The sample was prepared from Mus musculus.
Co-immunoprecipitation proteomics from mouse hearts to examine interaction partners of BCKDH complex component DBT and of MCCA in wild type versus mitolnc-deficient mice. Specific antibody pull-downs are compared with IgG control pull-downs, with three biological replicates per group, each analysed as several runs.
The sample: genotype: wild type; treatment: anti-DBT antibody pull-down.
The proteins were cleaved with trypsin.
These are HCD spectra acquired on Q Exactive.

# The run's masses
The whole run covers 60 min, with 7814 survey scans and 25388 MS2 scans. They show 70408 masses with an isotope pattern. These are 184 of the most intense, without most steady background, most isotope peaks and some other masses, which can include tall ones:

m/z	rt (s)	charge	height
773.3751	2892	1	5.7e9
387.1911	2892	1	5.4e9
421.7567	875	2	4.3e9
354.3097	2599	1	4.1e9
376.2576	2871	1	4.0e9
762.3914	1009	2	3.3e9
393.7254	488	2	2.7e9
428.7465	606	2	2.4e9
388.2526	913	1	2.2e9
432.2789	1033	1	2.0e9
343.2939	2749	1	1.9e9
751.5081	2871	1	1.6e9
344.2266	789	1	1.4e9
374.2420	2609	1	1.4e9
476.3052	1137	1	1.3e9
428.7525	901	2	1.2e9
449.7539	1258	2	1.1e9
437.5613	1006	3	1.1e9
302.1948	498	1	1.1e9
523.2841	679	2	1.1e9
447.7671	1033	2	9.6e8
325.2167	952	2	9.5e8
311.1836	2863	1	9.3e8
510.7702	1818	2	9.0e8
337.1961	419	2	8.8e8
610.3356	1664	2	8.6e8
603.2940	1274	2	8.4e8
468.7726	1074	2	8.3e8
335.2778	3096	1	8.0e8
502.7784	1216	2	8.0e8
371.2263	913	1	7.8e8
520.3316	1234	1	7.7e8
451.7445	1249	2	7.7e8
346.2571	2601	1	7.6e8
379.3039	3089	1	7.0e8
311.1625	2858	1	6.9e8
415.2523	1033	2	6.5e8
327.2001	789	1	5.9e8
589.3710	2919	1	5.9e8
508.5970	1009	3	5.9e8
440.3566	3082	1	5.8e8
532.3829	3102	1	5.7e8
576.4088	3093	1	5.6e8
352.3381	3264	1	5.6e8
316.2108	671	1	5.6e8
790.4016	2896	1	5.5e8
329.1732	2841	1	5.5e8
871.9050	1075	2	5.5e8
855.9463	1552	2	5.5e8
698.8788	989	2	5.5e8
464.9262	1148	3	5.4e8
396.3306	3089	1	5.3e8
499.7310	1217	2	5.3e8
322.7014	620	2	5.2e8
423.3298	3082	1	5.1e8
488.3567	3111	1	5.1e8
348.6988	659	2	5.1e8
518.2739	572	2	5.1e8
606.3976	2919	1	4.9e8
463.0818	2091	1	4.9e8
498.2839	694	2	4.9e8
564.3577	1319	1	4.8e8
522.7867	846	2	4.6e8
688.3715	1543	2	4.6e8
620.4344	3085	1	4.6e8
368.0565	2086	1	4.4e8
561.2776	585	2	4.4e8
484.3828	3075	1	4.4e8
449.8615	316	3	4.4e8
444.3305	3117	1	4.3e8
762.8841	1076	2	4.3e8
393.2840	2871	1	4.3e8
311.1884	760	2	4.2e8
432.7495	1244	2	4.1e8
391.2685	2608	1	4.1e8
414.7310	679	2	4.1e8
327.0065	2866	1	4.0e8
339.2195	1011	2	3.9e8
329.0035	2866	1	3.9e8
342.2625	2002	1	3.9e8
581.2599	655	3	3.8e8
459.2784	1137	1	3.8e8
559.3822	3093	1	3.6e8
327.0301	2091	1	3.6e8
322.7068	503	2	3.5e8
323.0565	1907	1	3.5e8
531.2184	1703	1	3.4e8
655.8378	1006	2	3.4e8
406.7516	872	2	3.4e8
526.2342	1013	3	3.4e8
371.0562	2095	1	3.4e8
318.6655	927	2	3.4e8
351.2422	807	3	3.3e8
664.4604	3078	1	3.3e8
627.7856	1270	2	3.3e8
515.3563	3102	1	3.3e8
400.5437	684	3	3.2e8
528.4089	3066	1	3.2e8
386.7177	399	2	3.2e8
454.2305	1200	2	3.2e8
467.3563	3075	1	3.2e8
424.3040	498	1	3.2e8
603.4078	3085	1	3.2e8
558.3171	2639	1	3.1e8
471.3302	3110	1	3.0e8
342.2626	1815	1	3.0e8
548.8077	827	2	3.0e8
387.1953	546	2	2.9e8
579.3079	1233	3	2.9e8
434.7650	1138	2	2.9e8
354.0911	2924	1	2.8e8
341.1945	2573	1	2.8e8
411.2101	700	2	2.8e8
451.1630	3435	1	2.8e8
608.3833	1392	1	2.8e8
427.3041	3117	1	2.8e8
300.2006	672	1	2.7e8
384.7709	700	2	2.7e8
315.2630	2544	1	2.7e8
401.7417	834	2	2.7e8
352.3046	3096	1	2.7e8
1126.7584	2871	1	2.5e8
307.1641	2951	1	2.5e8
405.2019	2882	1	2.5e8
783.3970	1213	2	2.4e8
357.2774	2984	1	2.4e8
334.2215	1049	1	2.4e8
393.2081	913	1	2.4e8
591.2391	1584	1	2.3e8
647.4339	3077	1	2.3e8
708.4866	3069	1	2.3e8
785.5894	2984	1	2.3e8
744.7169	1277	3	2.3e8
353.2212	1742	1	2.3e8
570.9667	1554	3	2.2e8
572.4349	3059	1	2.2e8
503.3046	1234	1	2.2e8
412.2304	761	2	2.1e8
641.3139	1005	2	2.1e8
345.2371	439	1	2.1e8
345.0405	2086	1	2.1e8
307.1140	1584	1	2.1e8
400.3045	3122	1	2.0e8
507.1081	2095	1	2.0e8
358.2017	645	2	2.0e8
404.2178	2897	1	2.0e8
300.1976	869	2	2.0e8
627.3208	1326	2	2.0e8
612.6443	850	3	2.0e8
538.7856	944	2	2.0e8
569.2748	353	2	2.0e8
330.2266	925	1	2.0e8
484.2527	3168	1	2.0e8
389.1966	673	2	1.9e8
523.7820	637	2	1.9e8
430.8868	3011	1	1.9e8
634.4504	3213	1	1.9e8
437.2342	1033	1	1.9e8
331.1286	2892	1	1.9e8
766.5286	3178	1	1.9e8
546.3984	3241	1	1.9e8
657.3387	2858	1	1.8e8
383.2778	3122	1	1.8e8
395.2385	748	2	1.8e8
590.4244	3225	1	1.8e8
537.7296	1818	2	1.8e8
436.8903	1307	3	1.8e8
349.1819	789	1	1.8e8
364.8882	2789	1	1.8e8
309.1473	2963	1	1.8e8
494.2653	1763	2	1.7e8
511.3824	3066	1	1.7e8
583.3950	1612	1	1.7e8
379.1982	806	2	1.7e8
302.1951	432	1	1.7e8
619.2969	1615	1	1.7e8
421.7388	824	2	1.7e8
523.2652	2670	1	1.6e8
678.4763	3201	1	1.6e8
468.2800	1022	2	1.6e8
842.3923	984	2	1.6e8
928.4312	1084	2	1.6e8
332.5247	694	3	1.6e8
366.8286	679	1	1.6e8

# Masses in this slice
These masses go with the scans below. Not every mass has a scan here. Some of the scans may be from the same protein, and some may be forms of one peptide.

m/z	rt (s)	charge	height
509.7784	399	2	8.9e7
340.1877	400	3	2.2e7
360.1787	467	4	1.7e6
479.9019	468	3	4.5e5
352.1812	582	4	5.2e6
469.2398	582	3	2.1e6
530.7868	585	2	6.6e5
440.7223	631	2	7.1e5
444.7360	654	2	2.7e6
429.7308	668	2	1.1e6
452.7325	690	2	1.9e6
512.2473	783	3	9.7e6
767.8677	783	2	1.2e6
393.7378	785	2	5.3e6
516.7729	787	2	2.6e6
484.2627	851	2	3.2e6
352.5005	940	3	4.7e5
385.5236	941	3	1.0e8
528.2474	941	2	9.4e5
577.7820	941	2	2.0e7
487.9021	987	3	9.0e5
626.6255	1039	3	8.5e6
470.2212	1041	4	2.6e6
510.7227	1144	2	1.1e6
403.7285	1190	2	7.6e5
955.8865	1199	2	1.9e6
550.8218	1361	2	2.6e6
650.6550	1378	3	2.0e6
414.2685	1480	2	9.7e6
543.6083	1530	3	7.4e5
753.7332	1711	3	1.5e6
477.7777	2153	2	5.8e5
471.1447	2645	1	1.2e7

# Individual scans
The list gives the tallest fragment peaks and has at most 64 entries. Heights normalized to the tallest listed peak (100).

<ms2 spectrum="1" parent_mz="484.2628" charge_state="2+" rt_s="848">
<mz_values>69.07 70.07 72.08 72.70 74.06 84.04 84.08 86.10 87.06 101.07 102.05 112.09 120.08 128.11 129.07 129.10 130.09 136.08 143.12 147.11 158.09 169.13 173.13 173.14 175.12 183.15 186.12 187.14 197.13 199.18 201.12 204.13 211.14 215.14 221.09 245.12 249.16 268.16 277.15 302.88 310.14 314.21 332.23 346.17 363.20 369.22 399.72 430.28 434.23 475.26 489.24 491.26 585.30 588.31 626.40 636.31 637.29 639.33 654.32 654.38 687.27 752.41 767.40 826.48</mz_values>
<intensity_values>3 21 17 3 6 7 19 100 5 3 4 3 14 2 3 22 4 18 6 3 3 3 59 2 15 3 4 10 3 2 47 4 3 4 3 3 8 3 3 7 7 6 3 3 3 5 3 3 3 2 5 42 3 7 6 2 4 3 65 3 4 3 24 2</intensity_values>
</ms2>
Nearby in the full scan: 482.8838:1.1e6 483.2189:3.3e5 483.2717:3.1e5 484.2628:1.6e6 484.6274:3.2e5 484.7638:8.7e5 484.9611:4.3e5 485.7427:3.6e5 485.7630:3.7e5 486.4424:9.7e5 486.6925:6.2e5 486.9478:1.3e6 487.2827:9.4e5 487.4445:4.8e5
Identified fragments:
y1+ +R	175.12
y6+	654.32
y7+ +L	767.40
b2+ +TV	201.12
b3+ +L	314.21
b6+ +P[Oxidation]PD	639.33
y1-NH3+	158.09
y6-H2O+	636.31
y6-NH3+	637.29
a1+	74.06
a2+	173.13
prec-H2O++	475.26
imm P	70.07
imm V	72.08
imm L/I	86.10
imm R-NH3	112.09
Proposed sequence: TVLP[Oxidation]PDGPR
Confidence in the match: speculative, 15%
Runners-up: TVLPP[Oxidation]DGPR, speculative, 15%; TVLPPDGP[Oxidation]R, speculative, 10%; another sequence or form, tentative, 60%
The site of the modification is ambiguous.
Protein: Serotransferrin (Tf, Q921I1), if the peptide is right

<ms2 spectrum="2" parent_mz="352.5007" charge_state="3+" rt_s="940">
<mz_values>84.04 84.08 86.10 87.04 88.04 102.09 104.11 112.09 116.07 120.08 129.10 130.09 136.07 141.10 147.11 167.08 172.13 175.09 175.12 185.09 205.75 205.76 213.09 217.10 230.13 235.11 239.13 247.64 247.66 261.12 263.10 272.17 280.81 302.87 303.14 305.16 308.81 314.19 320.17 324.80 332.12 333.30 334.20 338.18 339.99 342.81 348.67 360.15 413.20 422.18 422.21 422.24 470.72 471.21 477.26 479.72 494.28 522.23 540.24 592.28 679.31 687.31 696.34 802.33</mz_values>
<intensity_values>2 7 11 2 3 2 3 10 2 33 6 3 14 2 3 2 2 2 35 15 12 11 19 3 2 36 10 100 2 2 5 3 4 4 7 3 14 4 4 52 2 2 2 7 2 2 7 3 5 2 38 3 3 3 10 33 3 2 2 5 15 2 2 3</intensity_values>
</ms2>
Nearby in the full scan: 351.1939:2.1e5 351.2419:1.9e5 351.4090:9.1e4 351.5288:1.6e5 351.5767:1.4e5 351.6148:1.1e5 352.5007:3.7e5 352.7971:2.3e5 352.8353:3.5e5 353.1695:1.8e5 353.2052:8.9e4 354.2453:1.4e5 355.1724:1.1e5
Identified fragments:
y1+ +R	175.12
y3+ +YR	494.28
y3++	247.64
y4++ +D	305.16
y5+ +S	696.34
y5++	348.67
y6++ +F	422.21
y7++ +D	479.72
b2+ +PD	213.09
b3+ +F	360.15
y2-NH3+	314.19
y3-NH3+	477.26
y3-NH3++	239.13
y4-NH3+	592.28
y5-NH3+	679.31
y6-H2O++	413.20
y7-H2O++	470.72
y7-NH3++	471.21
a2+	185.09
int FS-H2O	217.10
int FS	235.11
int DF	263.10
int YR	320.17
int SDYR	522.23
imm D	88.04
imm R-NH3	112.09
imm F	120.08
imm Y	136.07
Proposed sequence: PDFSDYRR
Confidence in the match: firm, 99%
Protein: Cytochrome b-c1 complex subunit Rieske, mitochondrial (Uqcrfs1, Q9CR68)

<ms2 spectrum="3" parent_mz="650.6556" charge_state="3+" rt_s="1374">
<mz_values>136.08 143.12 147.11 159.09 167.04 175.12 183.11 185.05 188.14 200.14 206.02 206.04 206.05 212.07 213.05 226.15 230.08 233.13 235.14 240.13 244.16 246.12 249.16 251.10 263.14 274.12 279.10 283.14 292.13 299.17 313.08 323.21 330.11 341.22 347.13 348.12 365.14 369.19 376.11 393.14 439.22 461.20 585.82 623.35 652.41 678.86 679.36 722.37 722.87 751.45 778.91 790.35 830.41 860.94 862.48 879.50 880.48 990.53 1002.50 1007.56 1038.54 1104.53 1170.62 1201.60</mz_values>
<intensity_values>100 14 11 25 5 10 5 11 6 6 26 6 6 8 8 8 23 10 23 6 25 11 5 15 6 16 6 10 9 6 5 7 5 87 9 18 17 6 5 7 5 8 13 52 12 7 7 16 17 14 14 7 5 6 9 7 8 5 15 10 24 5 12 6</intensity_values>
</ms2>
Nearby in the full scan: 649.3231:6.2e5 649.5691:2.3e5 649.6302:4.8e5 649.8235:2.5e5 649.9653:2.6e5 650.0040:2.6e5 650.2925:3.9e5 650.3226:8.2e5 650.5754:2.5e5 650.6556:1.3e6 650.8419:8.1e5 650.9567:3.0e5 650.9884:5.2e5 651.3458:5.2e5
Identified fragments:
y1+ +K	147.11
y2+ +P	244.16
y3+ +P	341.22
y4++ +Q	235.14
y6+ +PG	623.35
y7+ +K	751.45
y8+ +Q	879.50
y9+ +Q	1007.56
y10+ +Y	1170.62
y10++	585.82
y11++ +W	678.86
y12++ +S	722.37
y13++ +L	778.91
y2-H2O+	226.15
y3-H2O+	323.21
y8-NH3+	862.48
y9-NH3+	990.53
b2-H2O+	213.05
b3-H2O+	376.11
int SW-CO	246.12
int DY-CO	251.10
int SW	274.12
int DY	279.10
int PGQ	283.14
int YQ	292.13
imm Y	136.08
imm W	159.09
y11++ M+1	679.36
y12++ M+1	722.87
Proposed sequence: DDYLSWYQQKPGQPPK
Confidence in the match: good, 90%

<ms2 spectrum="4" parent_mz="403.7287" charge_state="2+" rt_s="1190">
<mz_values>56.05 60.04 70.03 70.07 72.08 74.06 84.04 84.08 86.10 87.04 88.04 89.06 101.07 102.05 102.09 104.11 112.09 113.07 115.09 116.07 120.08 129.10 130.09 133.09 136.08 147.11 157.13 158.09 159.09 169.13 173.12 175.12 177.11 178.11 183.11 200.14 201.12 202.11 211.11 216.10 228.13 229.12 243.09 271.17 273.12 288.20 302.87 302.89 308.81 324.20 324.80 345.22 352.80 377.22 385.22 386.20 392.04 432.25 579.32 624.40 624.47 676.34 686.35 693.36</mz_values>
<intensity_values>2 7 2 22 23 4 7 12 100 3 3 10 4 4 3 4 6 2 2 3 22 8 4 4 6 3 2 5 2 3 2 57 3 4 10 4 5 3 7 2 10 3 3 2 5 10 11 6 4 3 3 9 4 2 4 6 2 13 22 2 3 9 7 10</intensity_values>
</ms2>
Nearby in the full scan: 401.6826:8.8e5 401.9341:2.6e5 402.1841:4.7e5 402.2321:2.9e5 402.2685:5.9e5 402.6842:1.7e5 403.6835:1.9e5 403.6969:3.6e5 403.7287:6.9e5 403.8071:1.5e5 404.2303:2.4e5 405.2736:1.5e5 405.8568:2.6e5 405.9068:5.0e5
Identified fragments:
y1+ +R	175.12
y2+ +L	288.20
y3+ +G	345.22
y4+ +S	432.25
y5+ +F	579.32
y6+ +N	693.36
b2+ +LN	228.13
y1-NH3+	158.09
y2-NH3+	271.17
y6-NH3+	676.34
b2-NH3+	211.11
a2+	200.14
imm S	60.04
imm L/I	86.10
imm R-NH3	112.09
imm F	120.08
Proposed sequence: LNFSGLR
Confidence in the match: firm, 99%
Protein: Carbonyl reductase [NADPH] 2 (Cbr2, P08074)

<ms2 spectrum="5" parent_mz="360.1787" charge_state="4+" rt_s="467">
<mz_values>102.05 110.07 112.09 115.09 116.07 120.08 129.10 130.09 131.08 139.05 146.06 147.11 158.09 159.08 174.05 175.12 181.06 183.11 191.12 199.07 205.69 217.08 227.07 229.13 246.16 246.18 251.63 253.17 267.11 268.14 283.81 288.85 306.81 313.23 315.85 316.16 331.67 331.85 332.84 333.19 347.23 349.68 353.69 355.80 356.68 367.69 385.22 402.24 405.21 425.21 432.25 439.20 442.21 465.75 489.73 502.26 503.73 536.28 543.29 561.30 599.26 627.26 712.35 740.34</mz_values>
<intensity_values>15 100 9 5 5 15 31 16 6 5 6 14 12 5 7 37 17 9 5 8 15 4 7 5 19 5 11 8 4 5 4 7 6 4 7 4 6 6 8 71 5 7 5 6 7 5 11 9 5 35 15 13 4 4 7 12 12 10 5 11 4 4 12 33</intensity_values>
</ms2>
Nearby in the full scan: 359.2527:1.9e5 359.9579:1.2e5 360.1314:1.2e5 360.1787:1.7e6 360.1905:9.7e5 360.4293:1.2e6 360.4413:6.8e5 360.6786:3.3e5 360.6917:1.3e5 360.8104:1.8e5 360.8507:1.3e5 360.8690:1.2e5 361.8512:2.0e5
Identified fragments:
y1+ +R	175.12
y2+ +A	246.16
y3+ +S	333.19
y4+ +V	432.25
y5+ +E	561.30
y6++ +H	349.68
y10+++	442.21
b3+ +LRD	385.22
b5+ +W[Dioxidation]H	740.34
b6++ +H	439.20
b7++ +E	503.73
y1-NH3+	158.09
y2-NH3+	229.13
y3-NH3+	316.16
y5-H2O+	543.29
b2-NH3+	253.17
a5+	712.35
int SA-CO	131.08
int SA	159.08
int HE	267.11
int RDW[Dioxidation]H	627.26
imm E	102.05
imm H	110.07
imm R-NH3	112.09
Proposed sequence: LRDW[Dioxidation]HHEVSAR
Confidence in the match: good, 85%
Runners-up: another sequence or form, speculative, 15%
Protein: Isoform 3 of PDZ and LIM domain protein 5 (Pdlim5, Q8CI51-3) (or a close relative)

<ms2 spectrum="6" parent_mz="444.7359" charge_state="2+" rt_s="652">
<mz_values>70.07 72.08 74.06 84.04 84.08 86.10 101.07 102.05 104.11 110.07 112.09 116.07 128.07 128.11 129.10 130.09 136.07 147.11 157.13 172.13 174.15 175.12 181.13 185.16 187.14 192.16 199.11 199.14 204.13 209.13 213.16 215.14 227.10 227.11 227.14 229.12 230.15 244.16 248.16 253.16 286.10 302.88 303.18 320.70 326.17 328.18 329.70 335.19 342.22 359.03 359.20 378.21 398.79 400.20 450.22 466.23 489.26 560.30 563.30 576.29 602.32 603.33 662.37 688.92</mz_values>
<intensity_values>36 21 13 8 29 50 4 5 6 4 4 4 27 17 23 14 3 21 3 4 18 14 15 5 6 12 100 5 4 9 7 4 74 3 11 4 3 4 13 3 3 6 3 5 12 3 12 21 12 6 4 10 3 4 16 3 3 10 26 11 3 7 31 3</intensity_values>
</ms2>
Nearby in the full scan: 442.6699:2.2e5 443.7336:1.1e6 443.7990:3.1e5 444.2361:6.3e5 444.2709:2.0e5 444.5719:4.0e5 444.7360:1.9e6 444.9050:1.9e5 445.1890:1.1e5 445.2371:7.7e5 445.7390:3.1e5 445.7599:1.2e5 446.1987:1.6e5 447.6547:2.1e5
Identified fragments:
y1+ +K	147.11
y2+ +T	248.16
y3+ +S	335.19
y4+ +D	450.22
y5+ +L	563.30
y6+ +V	662.37
b2+ +[Delta:H(2)C(2)]-AE	227.10
b3+ +V	326.17
y1-H2O+	129.10
y1-NH3+	130.09
y2-H2O+	230.15
a1+	70.07
a2+	199.11
int VL-CO	185.16
int VL	213.16
int EV	229.12
int VLD	328.18
imm V	72.08
imm T	74.06
imm E-H2O	84.04
imm K-NH3	84.08
imm L/I	86.10
imm E	102.05
Proposed sequence: [Delta:H(2)C(2)]-AEVLDSTK
Confidence in the match: good, 85%
Runners-up: another sequence or form, speculative, 15%
Protein: Cytochrome b-c1 complex subunit Rieske, mitochondrial (Uqcrfs1, Q9CR68)

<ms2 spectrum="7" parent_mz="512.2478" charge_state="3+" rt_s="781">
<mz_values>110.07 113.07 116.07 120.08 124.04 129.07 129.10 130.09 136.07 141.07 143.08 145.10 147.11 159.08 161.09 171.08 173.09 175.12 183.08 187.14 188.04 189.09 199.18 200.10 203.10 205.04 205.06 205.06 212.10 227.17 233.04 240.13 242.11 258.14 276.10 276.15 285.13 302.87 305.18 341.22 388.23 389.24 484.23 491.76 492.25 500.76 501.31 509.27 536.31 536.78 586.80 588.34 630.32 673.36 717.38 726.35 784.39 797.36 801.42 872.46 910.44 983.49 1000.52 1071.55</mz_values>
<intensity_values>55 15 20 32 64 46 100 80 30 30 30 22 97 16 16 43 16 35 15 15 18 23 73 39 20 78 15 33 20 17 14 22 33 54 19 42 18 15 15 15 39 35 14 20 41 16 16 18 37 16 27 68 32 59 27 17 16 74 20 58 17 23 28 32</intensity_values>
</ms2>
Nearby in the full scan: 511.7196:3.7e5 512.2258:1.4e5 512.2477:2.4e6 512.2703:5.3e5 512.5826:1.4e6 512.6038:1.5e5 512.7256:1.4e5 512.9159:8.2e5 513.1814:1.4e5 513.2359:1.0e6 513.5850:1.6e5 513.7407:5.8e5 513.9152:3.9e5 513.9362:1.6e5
Identified fragments:
y1+ +K	147.11
y2+ +E	276.15
y3+ +L	389.24
y4+ +F	536.31
y5+ +H	673.36
y6+ +Q	801.42
y7+ +A	872.46
y8+ +Q	1000.52
y8++	500.76
y9+ +A	1071.55
y10++ +T	586.80
y11++ +S	630.32
b2+ +AG	129.07
b3+ +M[Oxidation]	276.10
y1-H2O+	129.10
y1-NH3+	130.09
y2-H2O+	258.14
y6-NH3+	784.39
y8-NH3+	983.49
y8-H2O++	491.76
y8-NH3++	492.25
b3-CH4SO+	212.10
int TA-CO	145.10
int ST-CO	161.09
int ST-H2O	171.08
int TA	173.09
int ST	189.09
int AQ	200.10
int GM[Oxidation]	205.06
int HF	285.13
int AQHF	484.23
imm H	110.07
imm F	120.08
Proposed sequence: AGM[Oxidation]STAQAQHFLEK
Confidence in the match: firm, 99%
Protein: Glutathione S-transferase kappa 1 (Gstk1, Q9DCM2)
Another precursor seems to contribute: IIC[Carbamidomethyl]QGFTGK, charge 2, m/z 512.27; its peaks: b2+ 227.17, y3+ 305.18, y5+ 509.27, y7+ 797.36, y8+ 910.44

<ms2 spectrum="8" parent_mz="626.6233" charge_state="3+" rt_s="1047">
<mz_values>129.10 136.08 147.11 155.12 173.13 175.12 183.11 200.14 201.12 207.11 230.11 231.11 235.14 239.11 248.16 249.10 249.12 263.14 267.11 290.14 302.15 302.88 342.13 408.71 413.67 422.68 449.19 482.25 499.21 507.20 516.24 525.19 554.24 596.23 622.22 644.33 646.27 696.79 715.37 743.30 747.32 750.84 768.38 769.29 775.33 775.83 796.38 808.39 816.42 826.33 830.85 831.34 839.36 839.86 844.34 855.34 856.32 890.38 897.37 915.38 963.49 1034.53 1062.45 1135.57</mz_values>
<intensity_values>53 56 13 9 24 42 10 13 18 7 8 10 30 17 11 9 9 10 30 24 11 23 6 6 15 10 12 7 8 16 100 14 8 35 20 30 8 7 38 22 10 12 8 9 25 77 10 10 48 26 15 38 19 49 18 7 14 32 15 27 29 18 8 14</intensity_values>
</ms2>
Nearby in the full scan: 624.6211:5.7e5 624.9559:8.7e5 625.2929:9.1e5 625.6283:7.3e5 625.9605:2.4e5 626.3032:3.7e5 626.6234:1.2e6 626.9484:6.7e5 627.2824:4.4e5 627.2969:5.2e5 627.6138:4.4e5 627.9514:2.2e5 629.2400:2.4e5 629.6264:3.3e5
Identified fragments:
y1+ +R	175.12
y2+ +D	290.14
y4+ +PE	516.24
y5+ +K	644.33
y6+ +A	715.37
y7+ +T	816.42
y7++	408.71
y8+ +F	963.49
y8++	482.25
y9+ +A	1034.53
y10+ +T	1135.57
b2+ +HE	267.11
b4+ +EE	525.19
b5+ +A	596.23
b6+ +F	743.30
b7+ +T	844.34
b7++	422.68
b8+ +A	915.38
b9+ +F	1062.45
y4-NH3+	499.21
b2-H2O+	249.10
b7-H2O+	826.33
b7-H2O++	413.67
b8-H2O+	897.37
b8-H2O++	449.19
a2+	239.11
int AK	200.14
int FT-H2O	231.11
int FT	249.12
int PED	342.13
Proposed sequence: HEEEAFTAFTAKPEDR
Confidence in the match: firm, 99%
Protein: Small ribosomal subunit protein mS34 (Mrps34, Q9JIK9)

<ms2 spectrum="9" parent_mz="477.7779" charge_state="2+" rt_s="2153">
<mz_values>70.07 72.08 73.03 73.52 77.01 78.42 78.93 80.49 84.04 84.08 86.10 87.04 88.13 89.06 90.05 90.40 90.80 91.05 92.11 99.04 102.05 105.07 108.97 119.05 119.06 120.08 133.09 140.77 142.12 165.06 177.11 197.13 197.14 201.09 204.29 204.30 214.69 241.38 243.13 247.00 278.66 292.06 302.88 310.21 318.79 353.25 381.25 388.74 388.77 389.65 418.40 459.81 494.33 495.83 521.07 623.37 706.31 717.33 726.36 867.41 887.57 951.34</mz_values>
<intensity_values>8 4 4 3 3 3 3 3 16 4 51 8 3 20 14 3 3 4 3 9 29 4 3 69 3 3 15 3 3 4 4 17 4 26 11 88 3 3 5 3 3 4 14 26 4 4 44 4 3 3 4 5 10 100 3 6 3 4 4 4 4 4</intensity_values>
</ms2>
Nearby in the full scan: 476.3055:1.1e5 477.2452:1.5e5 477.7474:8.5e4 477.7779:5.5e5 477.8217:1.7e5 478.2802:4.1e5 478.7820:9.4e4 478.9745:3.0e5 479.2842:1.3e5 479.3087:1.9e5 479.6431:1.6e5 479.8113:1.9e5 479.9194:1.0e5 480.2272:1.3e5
Identified fragments:
y1+ +A	90.05
b2+ +[Delta:H(2)C(2)]-LG	197.13
b3+ +L	310.21
b4+ +A	381.25
b5+ +L	494.33
b6+ +E	623.37
y2-H2O+	201.09
a4+	353.25
imm E-H2O	84.04
imm L/I	86.10
imm E	102.05
Proposed sequence: [Delta:H(2)C(2)]-LGLALELEA
Confidence in the match: good, 90%
Protein: Non-selective voltage-gated ion channel VDAC2 (Vdac2, Q60930)

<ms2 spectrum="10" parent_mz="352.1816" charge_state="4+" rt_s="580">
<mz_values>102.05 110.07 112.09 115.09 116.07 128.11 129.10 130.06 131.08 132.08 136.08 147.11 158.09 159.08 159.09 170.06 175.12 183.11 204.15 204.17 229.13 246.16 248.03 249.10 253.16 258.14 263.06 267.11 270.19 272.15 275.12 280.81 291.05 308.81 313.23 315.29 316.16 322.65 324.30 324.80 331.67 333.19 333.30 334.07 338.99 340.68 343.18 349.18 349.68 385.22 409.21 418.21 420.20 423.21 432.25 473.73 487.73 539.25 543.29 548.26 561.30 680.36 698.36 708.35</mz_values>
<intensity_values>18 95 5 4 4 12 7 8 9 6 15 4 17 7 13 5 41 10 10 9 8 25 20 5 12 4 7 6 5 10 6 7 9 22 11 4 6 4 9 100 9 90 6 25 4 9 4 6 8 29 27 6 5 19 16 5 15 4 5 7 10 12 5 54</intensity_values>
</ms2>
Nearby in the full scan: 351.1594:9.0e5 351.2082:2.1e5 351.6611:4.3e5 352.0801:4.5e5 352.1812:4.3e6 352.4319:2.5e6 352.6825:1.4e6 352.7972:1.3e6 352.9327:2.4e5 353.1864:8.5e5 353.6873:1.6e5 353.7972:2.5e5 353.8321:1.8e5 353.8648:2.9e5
Compared with scan 5, this peptide measures about 31.99 Da lighter. Recurring here: that scan's b3+, y1+, y2+, y3+, y4+, y5+ and y6++. Shifted by that mass, divided by the ion's charge: that scan's b5+ to 708.35, b6++ to 423.21, b7++ to 487.73.
Identified fragments:
y1+ +R	175.12
y2+ +A	246.16
y3+ +S	333.19
y4+ +V	432.25
y5+ +E	561.30
y6+ +H	698.36
y6++	349.68
y7++ +H	418.21
b2+ +LR	270.19
b3+ +D	385.22
b5+ +WH	708.35
b6++ +H	423.21
b7++ +E	487.73
y1-NH3+	158.09
y2-NH3+	229.13
y3-NH3+	316.16
y5-H2O+	543.29
b2-NH3+	253.16
a5+	680.36
int SA-CO	131.08
int SA	159.08
int HE-H2O	249.10
int VSA	258.14
int HE	267.11
int HH	275.12
imm E	102.05
imm H	110.07
imm R-NH3	112.09
imm W	159.09
Proposed sequence: LRDWHHEVSAR
Confidence in the match: firm, 99%
Protein: Isoform 3 of PDZ and LIM domain protein 5 (Pdlim5, Q8CI51-3) (or a close relative)

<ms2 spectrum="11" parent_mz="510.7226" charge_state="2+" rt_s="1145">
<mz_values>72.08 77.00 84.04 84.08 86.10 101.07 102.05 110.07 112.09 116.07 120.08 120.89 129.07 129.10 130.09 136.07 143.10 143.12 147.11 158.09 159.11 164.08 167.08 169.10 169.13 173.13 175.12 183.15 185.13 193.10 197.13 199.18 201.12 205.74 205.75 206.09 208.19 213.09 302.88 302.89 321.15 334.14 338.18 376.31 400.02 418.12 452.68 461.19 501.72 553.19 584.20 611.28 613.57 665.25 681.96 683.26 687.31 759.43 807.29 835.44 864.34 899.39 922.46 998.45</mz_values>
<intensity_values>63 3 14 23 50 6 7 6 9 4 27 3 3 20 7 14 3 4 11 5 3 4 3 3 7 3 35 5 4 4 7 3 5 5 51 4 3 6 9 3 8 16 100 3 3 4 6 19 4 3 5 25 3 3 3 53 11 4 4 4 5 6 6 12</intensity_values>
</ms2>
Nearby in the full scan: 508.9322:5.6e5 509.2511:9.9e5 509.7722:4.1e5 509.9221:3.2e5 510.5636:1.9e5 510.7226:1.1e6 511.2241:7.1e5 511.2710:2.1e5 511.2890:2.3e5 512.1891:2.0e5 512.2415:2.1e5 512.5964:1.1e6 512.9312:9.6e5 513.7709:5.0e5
Identified fragments:
y1+ +R	175.12
y2+ +Y	338.18
y5+ +FSD	687.31
y7++ +PD[Cation:Na]	461.19
b2+ +VP	197.13
b3+ +D[Cation:Na]	334.14
b6+ +FSD	683.26
y1-NH3+	158.09
y2-NH3+	321.15
y6-NH3+	807.29
y7-NH3++	452.68
b6-H2O+	665.25
a2+	169.13
prec-H2O++	501.72
int PD[Cation:Na]FSD	584.20
imm V	72.08
imm R-NH3	112.09
imm F	120.08
imm Y	136.07
Proposed sequence: VPDFSDYR and a sodium ion in place of a proton (+21.982 Da), position not fixed by the fragments
Confidence in the match: good, 90%
Protein: Cytochrome b-c1 complex subunit Rieske, mitochondrial (Uqcrfs1, Q9CR68)

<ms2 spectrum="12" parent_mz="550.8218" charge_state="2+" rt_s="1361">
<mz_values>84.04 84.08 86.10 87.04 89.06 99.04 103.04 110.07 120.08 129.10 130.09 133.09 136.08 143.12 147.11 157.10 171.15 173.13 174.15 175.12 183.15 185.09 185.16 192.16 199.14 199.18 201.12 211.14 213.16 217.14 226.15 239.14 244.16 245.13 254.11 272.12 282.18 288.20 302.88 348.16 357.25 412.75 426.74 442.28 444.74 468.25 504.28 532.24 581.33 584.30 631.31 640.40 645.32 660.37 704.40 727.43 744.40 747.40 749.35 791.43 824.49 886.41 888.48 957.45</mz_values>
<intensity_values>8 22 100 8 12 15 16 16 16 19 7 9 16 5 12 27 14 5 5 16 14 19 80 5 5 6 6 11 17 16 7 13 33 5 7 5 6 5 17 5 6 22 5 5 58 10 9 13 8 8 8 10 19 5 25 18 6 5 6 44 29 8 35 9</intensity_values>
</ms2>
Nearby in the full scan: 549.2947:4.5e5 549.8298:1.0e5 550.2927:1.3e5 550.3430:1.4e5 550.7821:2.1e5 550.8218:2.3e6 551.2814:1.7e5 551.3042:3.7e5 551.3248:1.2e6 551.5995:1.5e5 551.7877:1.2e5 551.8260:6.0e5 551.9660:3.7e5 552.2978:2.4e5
Identified fragments:
y1+ +K	147.11
y2+ +P	244.16
y3+ +L	357.25
y4+ +M[Oxidation]	504.28
y6+ +SL	704.40
y7+ +S	791.43
y8+ +P	888.48
y8++	444.74
b2+ +VL	213.16
b7+	744.40
y1-H2O+	129.10
y1-NH3+	130.09
y2-H2O+	226.15
y6-CH4SO+	640.40
y7-CH4SO+	727.43
y8-CH4SO+	824.49
y8-CH4SO++	412.75
a2+	185.16
int PS-CO	157.10
int SL-CO	173.13
int LP-CO	183.15
int PS	185.09
int SL	201.12
int LP	211.14
int PSS-H2O	254.11
int PSS	272.12
int SLM[Oxidation]	348.16
int PSSLM[Oxidation]	532.24
int PSSLM[Oxidation]L	645.32
imm K-NH3	84.08
imm L/I	86.10
Proposed sequence: VLPSSLM[Oxidation]LPK
Confidence in the match: firm, 99%
Protein: Citramalyl-CoA lyase, mitochondrial (Clybl, Q8R4N0)

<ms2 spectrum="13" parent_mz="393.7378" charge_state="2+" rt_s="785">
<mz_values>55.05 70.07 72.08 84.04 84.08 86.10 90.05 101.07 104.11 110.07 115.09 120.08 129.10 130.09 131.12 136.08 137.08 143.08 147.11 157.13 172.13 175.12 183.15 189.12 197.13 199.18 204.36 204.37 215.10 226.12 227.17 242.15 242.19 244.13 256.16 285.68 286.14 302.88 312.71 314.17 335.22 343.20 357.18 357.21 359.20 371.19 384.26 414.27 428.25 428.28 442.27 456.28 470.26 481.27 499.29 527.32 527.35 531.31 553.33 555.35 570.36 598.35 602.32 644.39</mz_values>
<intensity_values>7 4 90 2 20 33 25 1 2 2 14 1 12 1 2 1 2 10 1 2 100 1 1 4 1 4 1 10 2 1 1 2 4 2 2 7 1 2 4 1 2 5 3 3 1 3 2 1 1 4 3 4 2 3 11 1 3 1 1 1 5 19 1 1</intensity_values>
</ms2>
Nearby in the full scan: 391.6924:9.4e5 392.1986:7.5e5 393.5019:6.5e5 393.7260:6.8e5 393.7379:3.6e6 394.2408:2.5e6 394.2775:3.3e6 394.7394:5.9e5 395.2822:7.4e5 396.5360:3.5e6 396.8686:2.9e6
Identified fragments:
y1+ +A	90.05
y2+ +V	189.12
y5+ +KDV	531.31
y6+ +L	644.39
b2+ +AA	143.08
b3+ +L	256.16
b4+ +K	384.26
b5+ +D	499.29
b6+ +V	598.35
b5-H2O+	481.27
a2+	115.09
a6+	570.36
int DV	215.10
int LK	242.19
int KD	244.13
int DVV	314.17
int KDV	343.20
int LKD	357.21
int ALKD	428.25
int KDVV	442.27
int LKDV	456.28
imm V	72.08
imm K-NH3	84.08
imm L/I	86.10
Proposed sequence: AALKDVVA
Confidence in the match: firm, 99%
Protein: Epimerase family protein SDR39U1 (Sdr39u1, Q5M8N4) (or a close relative)

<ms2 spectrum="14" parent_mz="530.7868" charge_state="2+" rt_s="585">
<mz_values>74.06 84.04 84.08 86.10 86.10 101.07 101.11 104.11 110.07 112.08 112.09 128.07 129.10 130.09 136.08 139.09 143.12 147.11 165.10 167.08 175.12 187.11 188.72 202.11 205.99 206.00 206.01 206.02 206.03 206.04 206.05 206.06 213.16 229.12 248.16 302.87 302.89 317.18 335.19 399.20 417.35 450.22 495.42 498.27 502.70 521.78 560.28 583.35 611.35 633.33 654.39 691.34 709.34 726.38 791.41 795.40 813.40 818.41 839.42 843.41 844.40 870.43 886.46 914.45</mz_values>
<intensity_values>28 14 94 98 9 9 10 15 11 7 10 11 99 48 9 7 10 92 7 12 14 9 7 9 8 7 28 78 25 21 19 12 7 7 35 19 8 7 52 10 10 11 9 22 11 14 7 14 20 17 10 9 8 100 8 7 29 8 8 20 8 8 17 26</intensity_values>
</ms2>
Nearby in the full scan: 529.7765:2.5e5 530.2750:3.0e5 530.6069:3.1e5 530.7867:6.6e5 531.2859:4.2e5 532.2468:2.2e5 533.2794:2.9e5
Compared with scan 6, the neutral mass is about 172.10 Da heavier. Recurring here: that scan's y1+, y2+, y3+ and y4+. Moved by the same mass: scan 6's b2+ to 399.20 (b3+ here), b3+ to 498.27 (b4+ here).
Identified fragments:
y1+ +K	147.11
y2+ +T	248.16
y3+ +S	335.19
y4+ +D	450.22
y7+ +EVL	791.41
b3+ +[Acetyl]-RAE	399.20
b4+ +V	498.27
b5+ +L	611.35
b6+ +D	726.38
b7+ +S	813.40
b8+ +T	914.45
y1-H2O+	129.10
y1-NH3+	130.09
y3-H2O+	317.18
b6-NH3+	709.34
b7-H2O+	795.40
a5+	583.35
a8+	886.46
prec-H2O++	521.78
int VL	213.16
int EV	229.12
imm T	74.06
imm E-H2O	84.04
imm K-NH3	84.08
imm L/I	86.10
imm K	101.11
imm R-NH3	112.09
Proposed sequence: [Acetyl]-RAEVLDSTK
Confidence in the match: fair, 70%
Runners-up: another sequence or form, speculative, 30%
Protein: Cytochrome b-c1 complex subunit Rieske, mitochondrial (Uqcrfs1, Q9CR68), if the peptide is right

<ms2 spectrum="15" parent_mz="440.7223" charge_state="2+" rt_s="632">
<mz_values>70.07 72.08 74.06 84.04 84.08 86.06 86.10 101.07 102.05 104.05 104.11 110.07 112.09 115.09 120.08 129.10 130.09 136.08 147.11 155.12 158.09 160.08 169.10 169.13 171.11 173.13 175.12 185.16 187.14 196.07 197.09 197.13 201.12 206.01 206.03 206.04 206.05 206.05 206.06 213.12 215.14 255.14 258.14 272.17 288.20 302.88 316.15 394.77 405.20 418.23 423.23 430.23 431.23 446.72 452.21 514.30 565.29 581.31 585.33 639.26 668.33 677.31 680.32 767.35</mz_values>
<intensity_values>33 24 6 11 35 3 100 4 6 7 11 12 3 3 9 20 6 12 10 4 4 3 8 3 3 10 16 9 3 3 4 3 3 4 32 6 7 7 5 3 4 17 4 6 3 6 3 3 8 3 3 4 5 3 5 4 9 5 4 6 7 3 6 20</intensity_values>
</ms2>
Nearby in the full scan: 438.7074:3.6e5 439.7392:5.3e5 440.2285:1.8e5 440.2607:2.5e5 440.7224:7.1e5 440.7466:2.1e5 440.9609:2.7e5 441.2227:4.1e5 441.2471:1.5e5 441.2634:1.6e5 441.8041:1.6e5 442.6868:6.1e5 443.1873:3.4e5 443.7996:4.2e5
Identified fragments:
y1+ +K	147.11
y4+ +PE[Cation:Na]G	452.21
y5+ +I	565.29
y6+ +D	680.32
y7+ +S	767.35
b2+ +LS	201.12
b3+ +D	316.15
b6+ +IPE[Cation:Na]	677.31
y1-H2O+	129.10
y1-NH3+	130.09
a2+	173.13
imm P	70.07
imm K-NH3	84.08
imm L/I	86.10
Proposed sequence: LSDIPEGK and a sodium ion in place of a proton (+21.982 Da), position not fixed by the fragments
Confidence in the match: fair, 75%
Runners-up: another sequence or form, speculative, 25%
Protein: Cytochrome b-c1 complex subunit Rieske, mitochondrial (Uqcrfs1, Q9CR68), if the peptide is right

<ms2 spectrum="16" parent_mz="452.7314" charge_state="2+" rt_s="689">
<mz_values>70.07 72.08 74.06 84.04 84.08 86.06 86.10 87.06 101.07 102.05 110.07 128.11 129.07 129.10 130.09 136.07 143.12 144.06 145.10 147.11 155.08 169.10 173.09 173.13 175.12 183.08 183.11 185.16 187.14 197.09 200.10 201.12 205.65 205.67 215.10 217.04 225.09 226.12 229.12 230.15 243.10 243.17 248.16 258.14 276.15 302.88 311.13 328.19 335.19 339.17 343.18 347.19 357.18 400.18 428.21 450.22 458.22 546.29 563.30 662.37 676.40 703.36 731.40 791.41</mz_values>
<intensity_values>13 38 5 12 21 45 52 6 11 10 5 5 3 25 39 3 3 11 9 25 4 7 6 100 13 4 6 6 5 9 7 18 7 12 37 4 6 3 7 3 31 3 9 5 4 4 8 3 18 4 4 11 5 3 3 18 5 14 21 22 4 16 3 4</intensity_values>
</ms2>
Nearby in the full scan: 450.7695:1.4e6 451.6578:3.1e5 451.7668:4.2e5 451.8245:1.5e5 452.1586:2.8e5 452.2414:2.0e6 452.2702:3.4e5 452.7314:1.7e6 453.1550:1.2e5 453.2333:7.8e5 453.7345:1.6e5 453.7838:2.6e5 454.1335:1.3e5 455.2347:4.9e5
Against scan 6, this peptide measures about 15.99 Da heavier. The peaks in common include that scan's y1+, y2+, y3+, y4+, y5+ and y6+. Moved by the same mass: that scan's b2+ to 243.10.
Identified fragments:
y1+ +K	147.11
y2+ +T	248.16
y3+ +S	335.19
y4+ +D	450.22
y5+ +L	563.30
y6+ +V	662.37
y7+ +E	791.41
b2+ +[Acetyl]-AE	243.10
y1-H2O+	129.10
y1-NH3+	130.09
y2-H2O+	230.15
b2-H2O+	225.09
a1+	86.06
a2+	215.10
int EV-CO	201.12
int EV	229.12
int VLD	328.19
imm V	72.08
imm T	74.06
imm E-H2O	84.04
imm K-NH3	84.08
imm L/I	86.10
imm E	102.05
Proposed sequence: [Acetyl]-AEVLDSTK
Confidence in the match: good, 85%
Runners-up: another sequence or form, speculative, 15%
Protein: Cytochrome b-c1 complex subunit Rieske, mitochondrial (Uqcrfs1, Q9CR68)

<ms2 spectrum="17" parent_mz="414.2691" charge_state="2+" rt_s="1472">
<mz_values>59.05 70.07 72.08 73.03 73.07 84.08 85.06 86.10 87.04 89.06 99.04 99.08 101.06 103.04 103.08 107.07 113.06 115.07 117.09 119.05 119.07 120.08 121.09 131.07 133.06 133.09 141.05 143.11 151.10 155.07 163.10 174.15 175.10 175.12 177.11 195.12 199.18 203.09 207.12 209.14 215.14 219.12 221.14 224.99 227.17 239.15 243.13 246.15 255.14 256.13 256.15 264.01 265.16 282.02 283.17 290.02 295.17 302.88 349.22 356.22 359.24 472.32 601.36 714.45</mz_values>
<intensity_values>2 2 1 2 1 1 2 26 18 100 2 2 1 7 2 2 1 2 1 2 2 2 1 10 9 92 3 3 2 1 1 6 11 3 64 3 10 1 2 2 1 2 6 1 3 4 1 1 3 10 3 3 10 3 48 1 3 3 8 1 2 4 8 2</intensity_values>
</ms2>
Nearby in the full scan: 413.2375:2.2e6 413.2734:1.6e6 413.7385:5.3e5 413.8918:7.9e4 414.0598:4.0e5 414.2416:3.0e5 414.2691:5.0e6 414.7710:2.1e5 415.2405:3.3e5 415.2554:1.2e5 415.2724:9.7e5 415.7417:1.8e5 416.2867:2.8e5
Identified fragments:
y1+ +R	175.12
y2+ +A	246.15
y3+ +L	359.24
y4+ +L	472.32
y5+ +Q[Deamidated]	601.36
y6+ +L	714.45
b2+ +LL	227.17
b3+ +Q[Deamidated]	356.22
a2+	199.18
imm L/I	86.10
Proposed sequence: LLQ[Deamidated]LLAR
Confidence in the match: good, 90%
Protein: Small ribosomal subunit protein mS34 (Mrps34, Q9JIK9)

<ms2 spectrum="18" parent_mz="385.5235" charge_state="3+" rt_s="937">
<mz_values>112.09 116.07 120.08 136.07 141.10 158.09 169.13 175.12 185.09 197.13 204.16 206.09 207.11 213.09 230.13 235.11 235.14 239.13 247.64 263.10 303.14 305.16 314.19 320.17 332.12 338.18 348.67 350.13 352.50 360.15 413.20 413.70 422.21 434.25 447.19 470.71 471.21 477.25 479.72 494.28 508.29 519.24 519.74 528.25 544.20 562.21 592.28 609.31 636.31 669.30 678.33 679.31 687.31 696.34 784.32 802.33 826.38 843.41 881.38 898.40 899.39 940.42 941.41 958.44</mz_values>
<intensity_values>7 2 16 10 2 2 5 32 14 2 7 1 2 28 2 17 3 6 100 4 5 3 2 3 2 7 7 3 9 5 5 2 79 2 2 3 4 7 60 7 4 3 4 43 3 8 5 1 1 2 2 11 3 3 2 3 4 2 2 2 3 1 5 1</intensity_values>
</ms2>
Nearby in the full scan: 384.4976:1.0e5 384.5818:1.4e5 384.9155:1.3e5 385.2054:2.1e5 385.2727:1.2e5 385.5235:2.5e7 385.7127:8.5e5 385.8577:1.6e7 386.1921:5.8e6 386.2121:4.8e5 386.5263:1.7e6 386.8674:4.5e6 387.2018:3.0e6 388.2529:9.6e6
Against scan 2, the neutral mass is about 99.07 Da heavier. The two peak together, so the shorter may have broken off the longer in the ion source. The peaks in common include scan 2's y1+, y3+, y3++, y4++, y5+, y5++, y6++ and y7++.
Identified fragments:
y1+ +R	175.12
y3+ +YR	494.28
y3++	247.64
y4+ +D	609.31
y4++	305.16
y5+ +S	696.34
y5++	348.67
y6+ +F	843.41
y6++	422.21
y7+ +D	958.44
y7++	479.72
y8++ +P	528.25
y8+++	352.50
b2+ +VP	197.13
y1-NH3+	158.09
y2-NH3+	314.19
y3-NH3+	477.25
y3-NH3++	239.13
y4-NH3+	592.28
y5-H2O+	678.33
y5-NH3+	679.31
y6-NH3+	826.38
y6-H2O++	413.20
y6-NH3++	413.70
y7-H2O+	940.42
y7-NH3+	941.41
y7-H2O++	470.71
y7-NH3++	471.21
y8-H2O++	519.24
y8-NH3++	519.74
a2+	169.13
int PD-CO	185.09
int FS-CO	207.11
int PD	213.09
int FS	235.11
int DF	263.10
int YR	320.17
int DFS-H2O	332.12
int DFS	350.13
int PDF	360.15
int PDFS	447.19
int PDFSD	562.21
imm R-NH3	112.09
imm F	120.08
imm Y	136.07
Proposed sequence: VPDFSDYRR
Confidence in the match: firm, 99%
Protein: Cytochrome b-c1 complex subunit Rieske, mitochondrial (Uqcrfs1, Q9CR68)

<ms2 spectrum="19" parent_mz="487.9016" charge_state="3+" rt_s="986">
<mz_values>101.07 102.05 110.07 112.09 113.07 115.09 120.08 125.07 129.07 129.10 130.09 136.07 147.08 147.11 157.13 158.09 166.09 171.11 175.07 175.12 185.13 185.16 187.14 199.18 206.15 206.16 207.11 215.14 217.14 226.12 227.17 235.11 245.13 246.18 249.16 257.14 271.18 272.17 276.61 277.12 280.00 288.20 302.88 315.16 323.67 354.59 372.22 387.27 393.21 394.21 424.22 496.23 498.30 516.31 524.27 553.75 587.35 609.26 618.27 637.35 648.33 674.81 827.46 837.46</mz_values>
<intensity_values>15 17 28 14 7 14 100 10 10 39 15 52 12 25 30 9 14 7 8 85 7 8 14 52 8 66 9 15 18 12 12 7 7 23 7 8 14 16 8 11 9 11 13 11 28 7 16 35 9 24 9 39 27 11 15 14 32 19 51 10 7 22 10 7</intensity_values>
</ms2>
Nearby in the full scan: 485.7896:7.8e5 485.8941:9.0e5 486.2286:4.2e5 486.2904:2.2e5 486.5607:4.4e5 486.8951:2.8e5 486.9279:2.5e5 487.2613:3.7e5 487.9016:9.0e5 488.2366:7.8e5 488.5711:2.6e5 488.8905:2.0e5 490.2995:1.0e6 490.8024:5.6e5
Identified fragments:
y1+ +R	175.12
y2+ +P	272.17
y4++ +W[Dioxidation]R	323.67
y7++ +TED	496.23
y8++ +D	553.75
y9++ +E	618.27
y10++ +I	674.81
b2+ +LI	227.17
y1-NH3+	158.09
y4-NH3++	315.16
y9-H2O++	609.26
a2+	199.18
imm E	102.05
imm R-NH3	112.09
Proposed sequence: LIEDTEDW[Dioxidation]RPR
Confidence in the match: good, 85%
Runners-up: another sequence or form, speculative, 15%
Protein: Isoform 3 of PDZ and LIM domain protein 5 (Pdlim5, Q8CI51-3) (or a close relative)

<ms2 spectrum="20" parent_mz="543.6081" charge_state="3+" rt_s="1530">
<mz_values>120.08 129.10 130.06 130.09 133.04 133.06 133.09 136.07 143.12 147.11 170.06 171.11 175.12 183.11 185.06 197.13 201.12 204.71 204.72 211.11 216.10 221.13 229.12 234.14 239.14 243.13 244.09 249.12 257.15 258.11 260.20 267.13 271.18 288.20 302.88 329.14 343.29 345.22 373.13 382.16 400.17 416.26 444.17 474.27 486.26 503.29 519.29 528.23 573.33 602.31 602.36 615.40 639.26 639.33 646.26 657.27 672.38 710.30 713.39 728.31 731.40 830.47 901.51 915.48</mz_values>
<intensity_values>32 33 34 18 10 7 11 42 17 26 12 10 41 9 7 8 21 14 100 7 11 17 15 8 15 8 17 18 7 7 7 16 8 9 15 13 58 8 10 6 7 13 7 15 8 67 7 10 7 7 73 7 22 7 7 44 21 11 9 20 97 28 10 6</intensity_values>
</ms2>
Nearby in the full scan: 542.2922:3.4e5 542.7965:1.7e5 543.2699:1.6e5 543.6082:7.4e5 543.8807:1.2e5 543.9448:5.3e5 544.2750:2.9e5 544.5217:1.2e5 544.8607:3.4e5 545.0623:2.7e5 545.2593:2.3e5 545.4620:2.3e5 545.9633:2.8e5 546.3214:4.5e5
Identified fragments:
y1+ +R	175.12
y2+ +L	288.20
y3+ +Q	416.26
y4+ +S	503.29
y5+ +V	602.36
y6+ +E	731.40
y7+ +V	830.47
y8+ +A	901.51
b3+ +[Acetyl]-EID	400.17
b4+ +Q	528.23
b5+ +E	657.27
b6+ +A	728.31
y2-NH3+	271.18
y4-NH3+	486.26
y6-H2O+	713.39
b2-H2O+	267.13
b3-H2O+	382.16
b5-H2O+	639.26
b6-H2O+	710.30
a2+	257.15
int AV-CO	143.12
int AV	171.11
int ID-CO	201.12
int SQ	216.10
int ID	229.12
int DQ	244.09
int QE	258.11
int QEA	329.14
int DQE	373.13
int DQEA	444.17
Proposed sequence: [Acetyl]-EIDQEAAVEVSQLR
Confidence in the match: fair, 80%
Runners-up: another sequence or form, speculative, 20%
Protein: Cytochrome b-c1 complex subunit Rieske, mitochondrial (Uqcrfs1, Q9CR68), if the peptide is right

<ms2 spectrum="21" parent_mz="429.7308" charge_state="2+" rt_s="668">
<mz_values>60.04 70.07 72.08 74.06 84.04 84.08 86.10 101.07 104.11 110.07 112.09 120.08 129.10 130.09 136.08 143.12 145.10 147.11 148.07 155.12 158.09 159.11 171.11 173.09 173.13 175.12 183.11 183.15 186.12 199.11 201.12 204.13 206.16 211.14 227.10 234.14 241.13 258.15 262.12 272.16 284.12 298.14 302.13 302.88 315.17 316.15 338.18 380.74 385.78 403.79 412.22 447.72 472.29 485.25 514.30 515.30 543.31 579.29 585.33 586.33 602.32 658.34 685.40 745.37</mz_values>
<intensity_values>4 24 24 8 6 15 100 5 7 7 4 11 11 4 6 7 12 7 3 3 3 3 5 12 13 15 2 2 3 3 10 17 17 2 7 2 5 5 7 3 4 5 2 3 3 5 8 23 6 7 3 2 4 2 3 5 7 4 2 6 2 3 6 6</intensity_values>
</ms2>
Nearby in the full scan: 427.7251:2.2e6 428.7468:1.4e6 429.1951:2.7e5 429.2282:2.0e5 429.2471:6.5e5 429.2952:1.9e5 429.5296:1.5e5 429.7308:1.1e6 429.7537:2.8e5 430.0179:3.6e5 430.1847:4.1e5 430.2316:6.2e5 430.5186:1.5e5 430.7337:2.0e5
Identified fragments:
y1+ +K	147.11
y2+ +G	204.13
y5+ +IPE	543.31
y5++	272.16
y6+ +D	658.34
y7+ +S	745.37
b2+ +LS	201.12
b3+ +D	316.15
y1-H2O+	129.10
y1-NH3+	130.09
y2-H2O+	186.12
y3-H2O+	315.17
y4-H2O+	412.22
b2-H2O+	183.11
b3-H2O+	298.14
a2+	173.13
int IP-CO	183.15
int PE-CO	199.11
int IP	211.14
int PE	227.10
int PEG	284.12
imm S	60.04
imm P	70.07
imm E-H2O	84.04
imm K-NH3	84.08
imm L/I	86.10
Proposed sequence: LSDIPEGK
Confidence in the match: firm, 99%
Protein: Cytochrome b-c1 complex subunit Rieske, mitochondrial (Uqcrfs1, Q9CR68)

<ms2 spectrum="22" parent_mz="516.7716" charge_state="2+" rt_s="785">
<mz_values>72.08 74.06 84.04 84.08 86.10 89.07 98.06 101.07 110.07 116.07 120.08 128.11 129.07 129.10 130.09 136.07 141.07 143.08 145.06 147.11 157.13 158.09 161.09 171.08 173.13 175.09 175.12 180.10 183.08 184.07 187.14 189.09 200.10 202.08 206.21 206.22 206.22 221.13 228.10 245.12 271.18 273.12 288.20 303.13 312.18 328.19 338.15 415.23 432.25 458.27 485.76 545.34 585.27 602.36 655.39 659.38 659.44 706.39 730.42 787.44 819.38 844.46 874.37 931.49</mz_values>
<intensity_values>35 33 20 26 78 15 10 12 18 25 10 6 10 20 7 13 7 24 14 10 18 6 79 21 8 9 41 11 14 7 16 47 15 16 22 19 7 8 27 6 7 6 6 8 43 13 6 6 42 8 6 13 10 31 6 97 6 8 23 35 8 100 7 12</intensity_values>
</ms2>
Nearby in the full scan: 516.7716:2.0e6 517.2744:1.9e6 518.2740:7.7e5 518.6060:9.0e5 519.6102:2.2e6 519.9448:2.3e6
Identified fragments:
y1+ +R	175.12
y2+ +L	288.20
y4+ +GS	432.25
y5+ +L	545.34
y6+ +G	602.36
y7+ +G	659.38
y8+ +A	730.42
y9+ +G	787.44
y10+ +G	844.46
y11+ +S	931.49
b2+ +TS	189.09
b4+ +GG	303.13
y1-NH3+	158.09
y2-NH3+	271.18
y4-NH3+	415.23
b2-H2O+	171.08
b3-H2O+	228.10
a1+	74.06
a2+	161.09
int GA-CO	101.07
int GA	129.07
int SG	145.06
int SGG-H2O	184.07
int SGG	202.08
int SGGA	273.12
imm L/I	86.10
Proposed sequence: TSGGAGGLGSLR
Confidence in the match: firm, 99%
Protein: Desmin (Des, P31001)

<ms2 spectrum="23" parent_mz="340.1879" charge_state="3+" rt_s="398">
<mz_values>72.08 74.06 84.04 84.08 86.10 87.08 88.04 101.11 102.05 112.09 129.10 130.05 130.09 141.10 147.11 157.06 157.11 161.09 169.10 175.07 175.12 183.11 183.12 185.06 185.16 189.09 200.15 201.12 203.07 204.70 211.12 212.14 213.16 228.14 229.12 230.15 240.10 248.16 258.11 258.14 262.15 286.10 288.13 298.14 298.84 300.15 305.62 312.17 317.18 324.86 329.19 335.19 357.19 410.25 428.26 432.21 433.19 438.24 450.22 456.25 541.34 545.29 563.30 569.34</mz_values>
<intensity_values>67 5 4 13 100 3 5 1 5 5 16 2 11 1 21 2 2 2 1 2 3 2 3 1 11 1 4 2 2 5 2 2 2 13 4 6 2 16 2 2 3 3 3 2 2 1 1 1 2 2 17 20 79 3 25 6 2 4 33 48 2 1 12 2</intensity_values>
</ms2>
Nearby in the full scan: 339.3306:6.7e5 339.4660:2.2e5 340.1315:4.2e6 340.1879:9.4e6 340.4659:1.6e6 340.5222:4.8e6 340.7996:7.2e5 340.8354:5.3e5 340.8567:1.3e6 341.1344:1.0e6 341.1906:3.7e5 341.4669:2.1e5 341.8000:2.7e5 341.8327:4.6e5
Relative to scan 16, the neutral mass is about 114.09 Da heavier. Recurring here: that scan's y1+, y2+, y3+, y4+ and y5+. Moved by the same mass: scan 16's b2+ to 357.19 (b3+ here).
Identified fragments:
y1+ +K	147.11
y1++	74.06
y2+ +T	248.16
y3+ +S	335.19
y4+ +D	450.22
y5+ +L	563.30
b2+ +RA	228.14
b3+ +E	357.19
b4+ +V	456.25
b5+ +L	569.34
y1-H2O+	129.10
y1-NH3+	130.09
y2-H2O+	230.15
y3-H2O+	317.18
y4-H2O+	432.21
y4-NH3+	433.19
y5-H2O+	545.29
b2-NH3+	211.12
b4-H2O+	438.24
a2+	200.15
a3+	329.19
a4+	428.26
a5+	541.34
int ST-CO	161.09
int DS-CO	175.07
int DS-H2O	185.06
int VL-CO	185.16
int ST	189.09
int EV-CO	201.12
int DS	203.07
int VL	213.16
int EV	229.12
int AEV	300.15
imm V	72.08
imm E-H2O	84.04
imm K-NH3	84.08
imm L/I	86.10
imm D	88.04
imm K	101.11
imm E	102.05
imm R-NH3	112.09
Proposed sequence: RAEVLDSTK
Confidence in the match: firm, 99%
Protein: Cytochrome b-c1 complex subunit Rieske, mitochondrial (Uqcrfs1, Q9CR68)

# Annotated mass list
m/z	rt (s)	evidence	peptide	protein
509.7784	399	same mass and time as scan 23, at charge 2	RAEVLDSTK	Uqcrfs1
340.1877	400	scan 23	RAEVLDSTK	Uqcrfs1
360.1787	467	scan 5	LRDW[Dioxidation]HHEVSAR	Pdlim5 (or a close relative)
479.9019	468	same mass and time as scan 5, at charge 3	LRDW[Dioxidation]HHEVSAR	Pdlim5 (or a close relative)
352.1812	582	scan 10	LRDWHHEVSAR	Pdlim5 (or a close relative)
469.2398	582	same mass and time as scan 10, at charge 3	LRDWHHEVSAR	Pdlim5 (or a close relative)
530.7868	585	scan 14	[Acetyl]-RAEVLDSTK (uncertain)	Uqcrfs1, if the peptide is right
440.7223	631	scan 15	LSDIPEGK and a sodium ion in place of a proton (+21.982 Da), position not fixed by the fragments (uncertain)	Uqcrfs1, if the peptide is right
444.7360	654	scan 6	[Delta:H(2)C(2)]-AEVLDSTK	Uqcrfs1
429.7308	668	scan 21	LSDIPEGK	Uqcrfs1
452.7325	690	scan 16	[Acetyl]-AEVLDSTK	Uqcrfs1
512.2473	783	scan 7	AGM[Oxidation]STAQAQHFLEK	Gstk1
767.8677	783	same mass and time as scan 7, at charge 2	AGM[Oxidation]STAQAQHFLEK	Gstk1
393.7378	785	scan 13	AALKDVVA	Sdr39u1 (or a close relative)
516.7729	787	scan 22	TSGGAGGLGSLR	Des
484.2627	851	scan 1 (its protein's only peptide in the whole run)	TVLP[Oxidation]PDGPR (only a guess)	Tf, if the peptide is right (rests on one peptide)
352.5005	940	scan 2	PDFSDYRR	Uqcrfs1
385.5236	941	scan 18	VPDFSDYRR	Uqcrfs1
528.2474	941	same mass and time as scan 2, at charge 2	PDFSDYRR	Uqcrfs1
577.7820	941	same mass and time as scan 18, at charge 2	VPDFSDYRR	Uqcrfs1
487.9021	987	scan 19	LIEDTEDW[Dioxidation]RPR	Pdlim5 (or a close relative)
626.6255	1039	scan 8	HEEEAFTAFTAKPEDR	Mrps34
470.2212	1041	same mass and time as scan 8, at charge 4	HEEEAFTAFTAKPEDR	Mrps34
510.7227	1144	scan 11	VPDFSDYR + a sodium ion in place of a proton (+21.982 Da) (site open)	Uqcrfs1
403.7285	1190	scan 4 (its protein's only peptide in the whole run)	LNFSGLR	Cbr2 (rests on one peptide)
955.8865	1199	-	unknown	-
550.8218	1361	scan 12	VLPSSLM[Oxidation]LPK	Clybl
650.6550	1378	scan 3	DDYLSWYQQKPGQPPK	-
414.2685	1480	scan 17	LLQ[Deamidated]LLAR	Mrps34
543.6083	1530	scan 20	[Acetyl]-EIDQEAAVEVSQLR (uncertain)	Uqcrfs1, if the peptide is right
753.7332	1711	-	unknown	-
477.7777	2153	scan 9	[Delta:H(2)C(2)]-LGLALELEA	Vdac2
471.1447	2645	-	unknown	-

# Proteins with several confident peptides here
- Scans 2, 6, 11, 16, 18, 21 and 23: 6 peptides of Cytochrome b-c1 complex subunit Rieske, mitochondrial (Uqcrfs1, Q9CR68). These scans cover residues 85-101 and 156-163 of its 274 residues. Scans 14, 15 and 20 may belong here too.
- Scans 5, 10 and 19: 2 peptides of Isoform 3 of PDZ and LIM domain protein 5 (Pdlim5, Q8CI51-3). These scans cover residues 166-176 and 224-234 of its 239 residues. Each could also come from a close relative.
- Scans 8 and 17: 2 peptides of Small ribosomal subunit protein mS34 (Mrps34, Q9JIK9). These scans cover residues 64-70 and 145-160 of its 218 residues.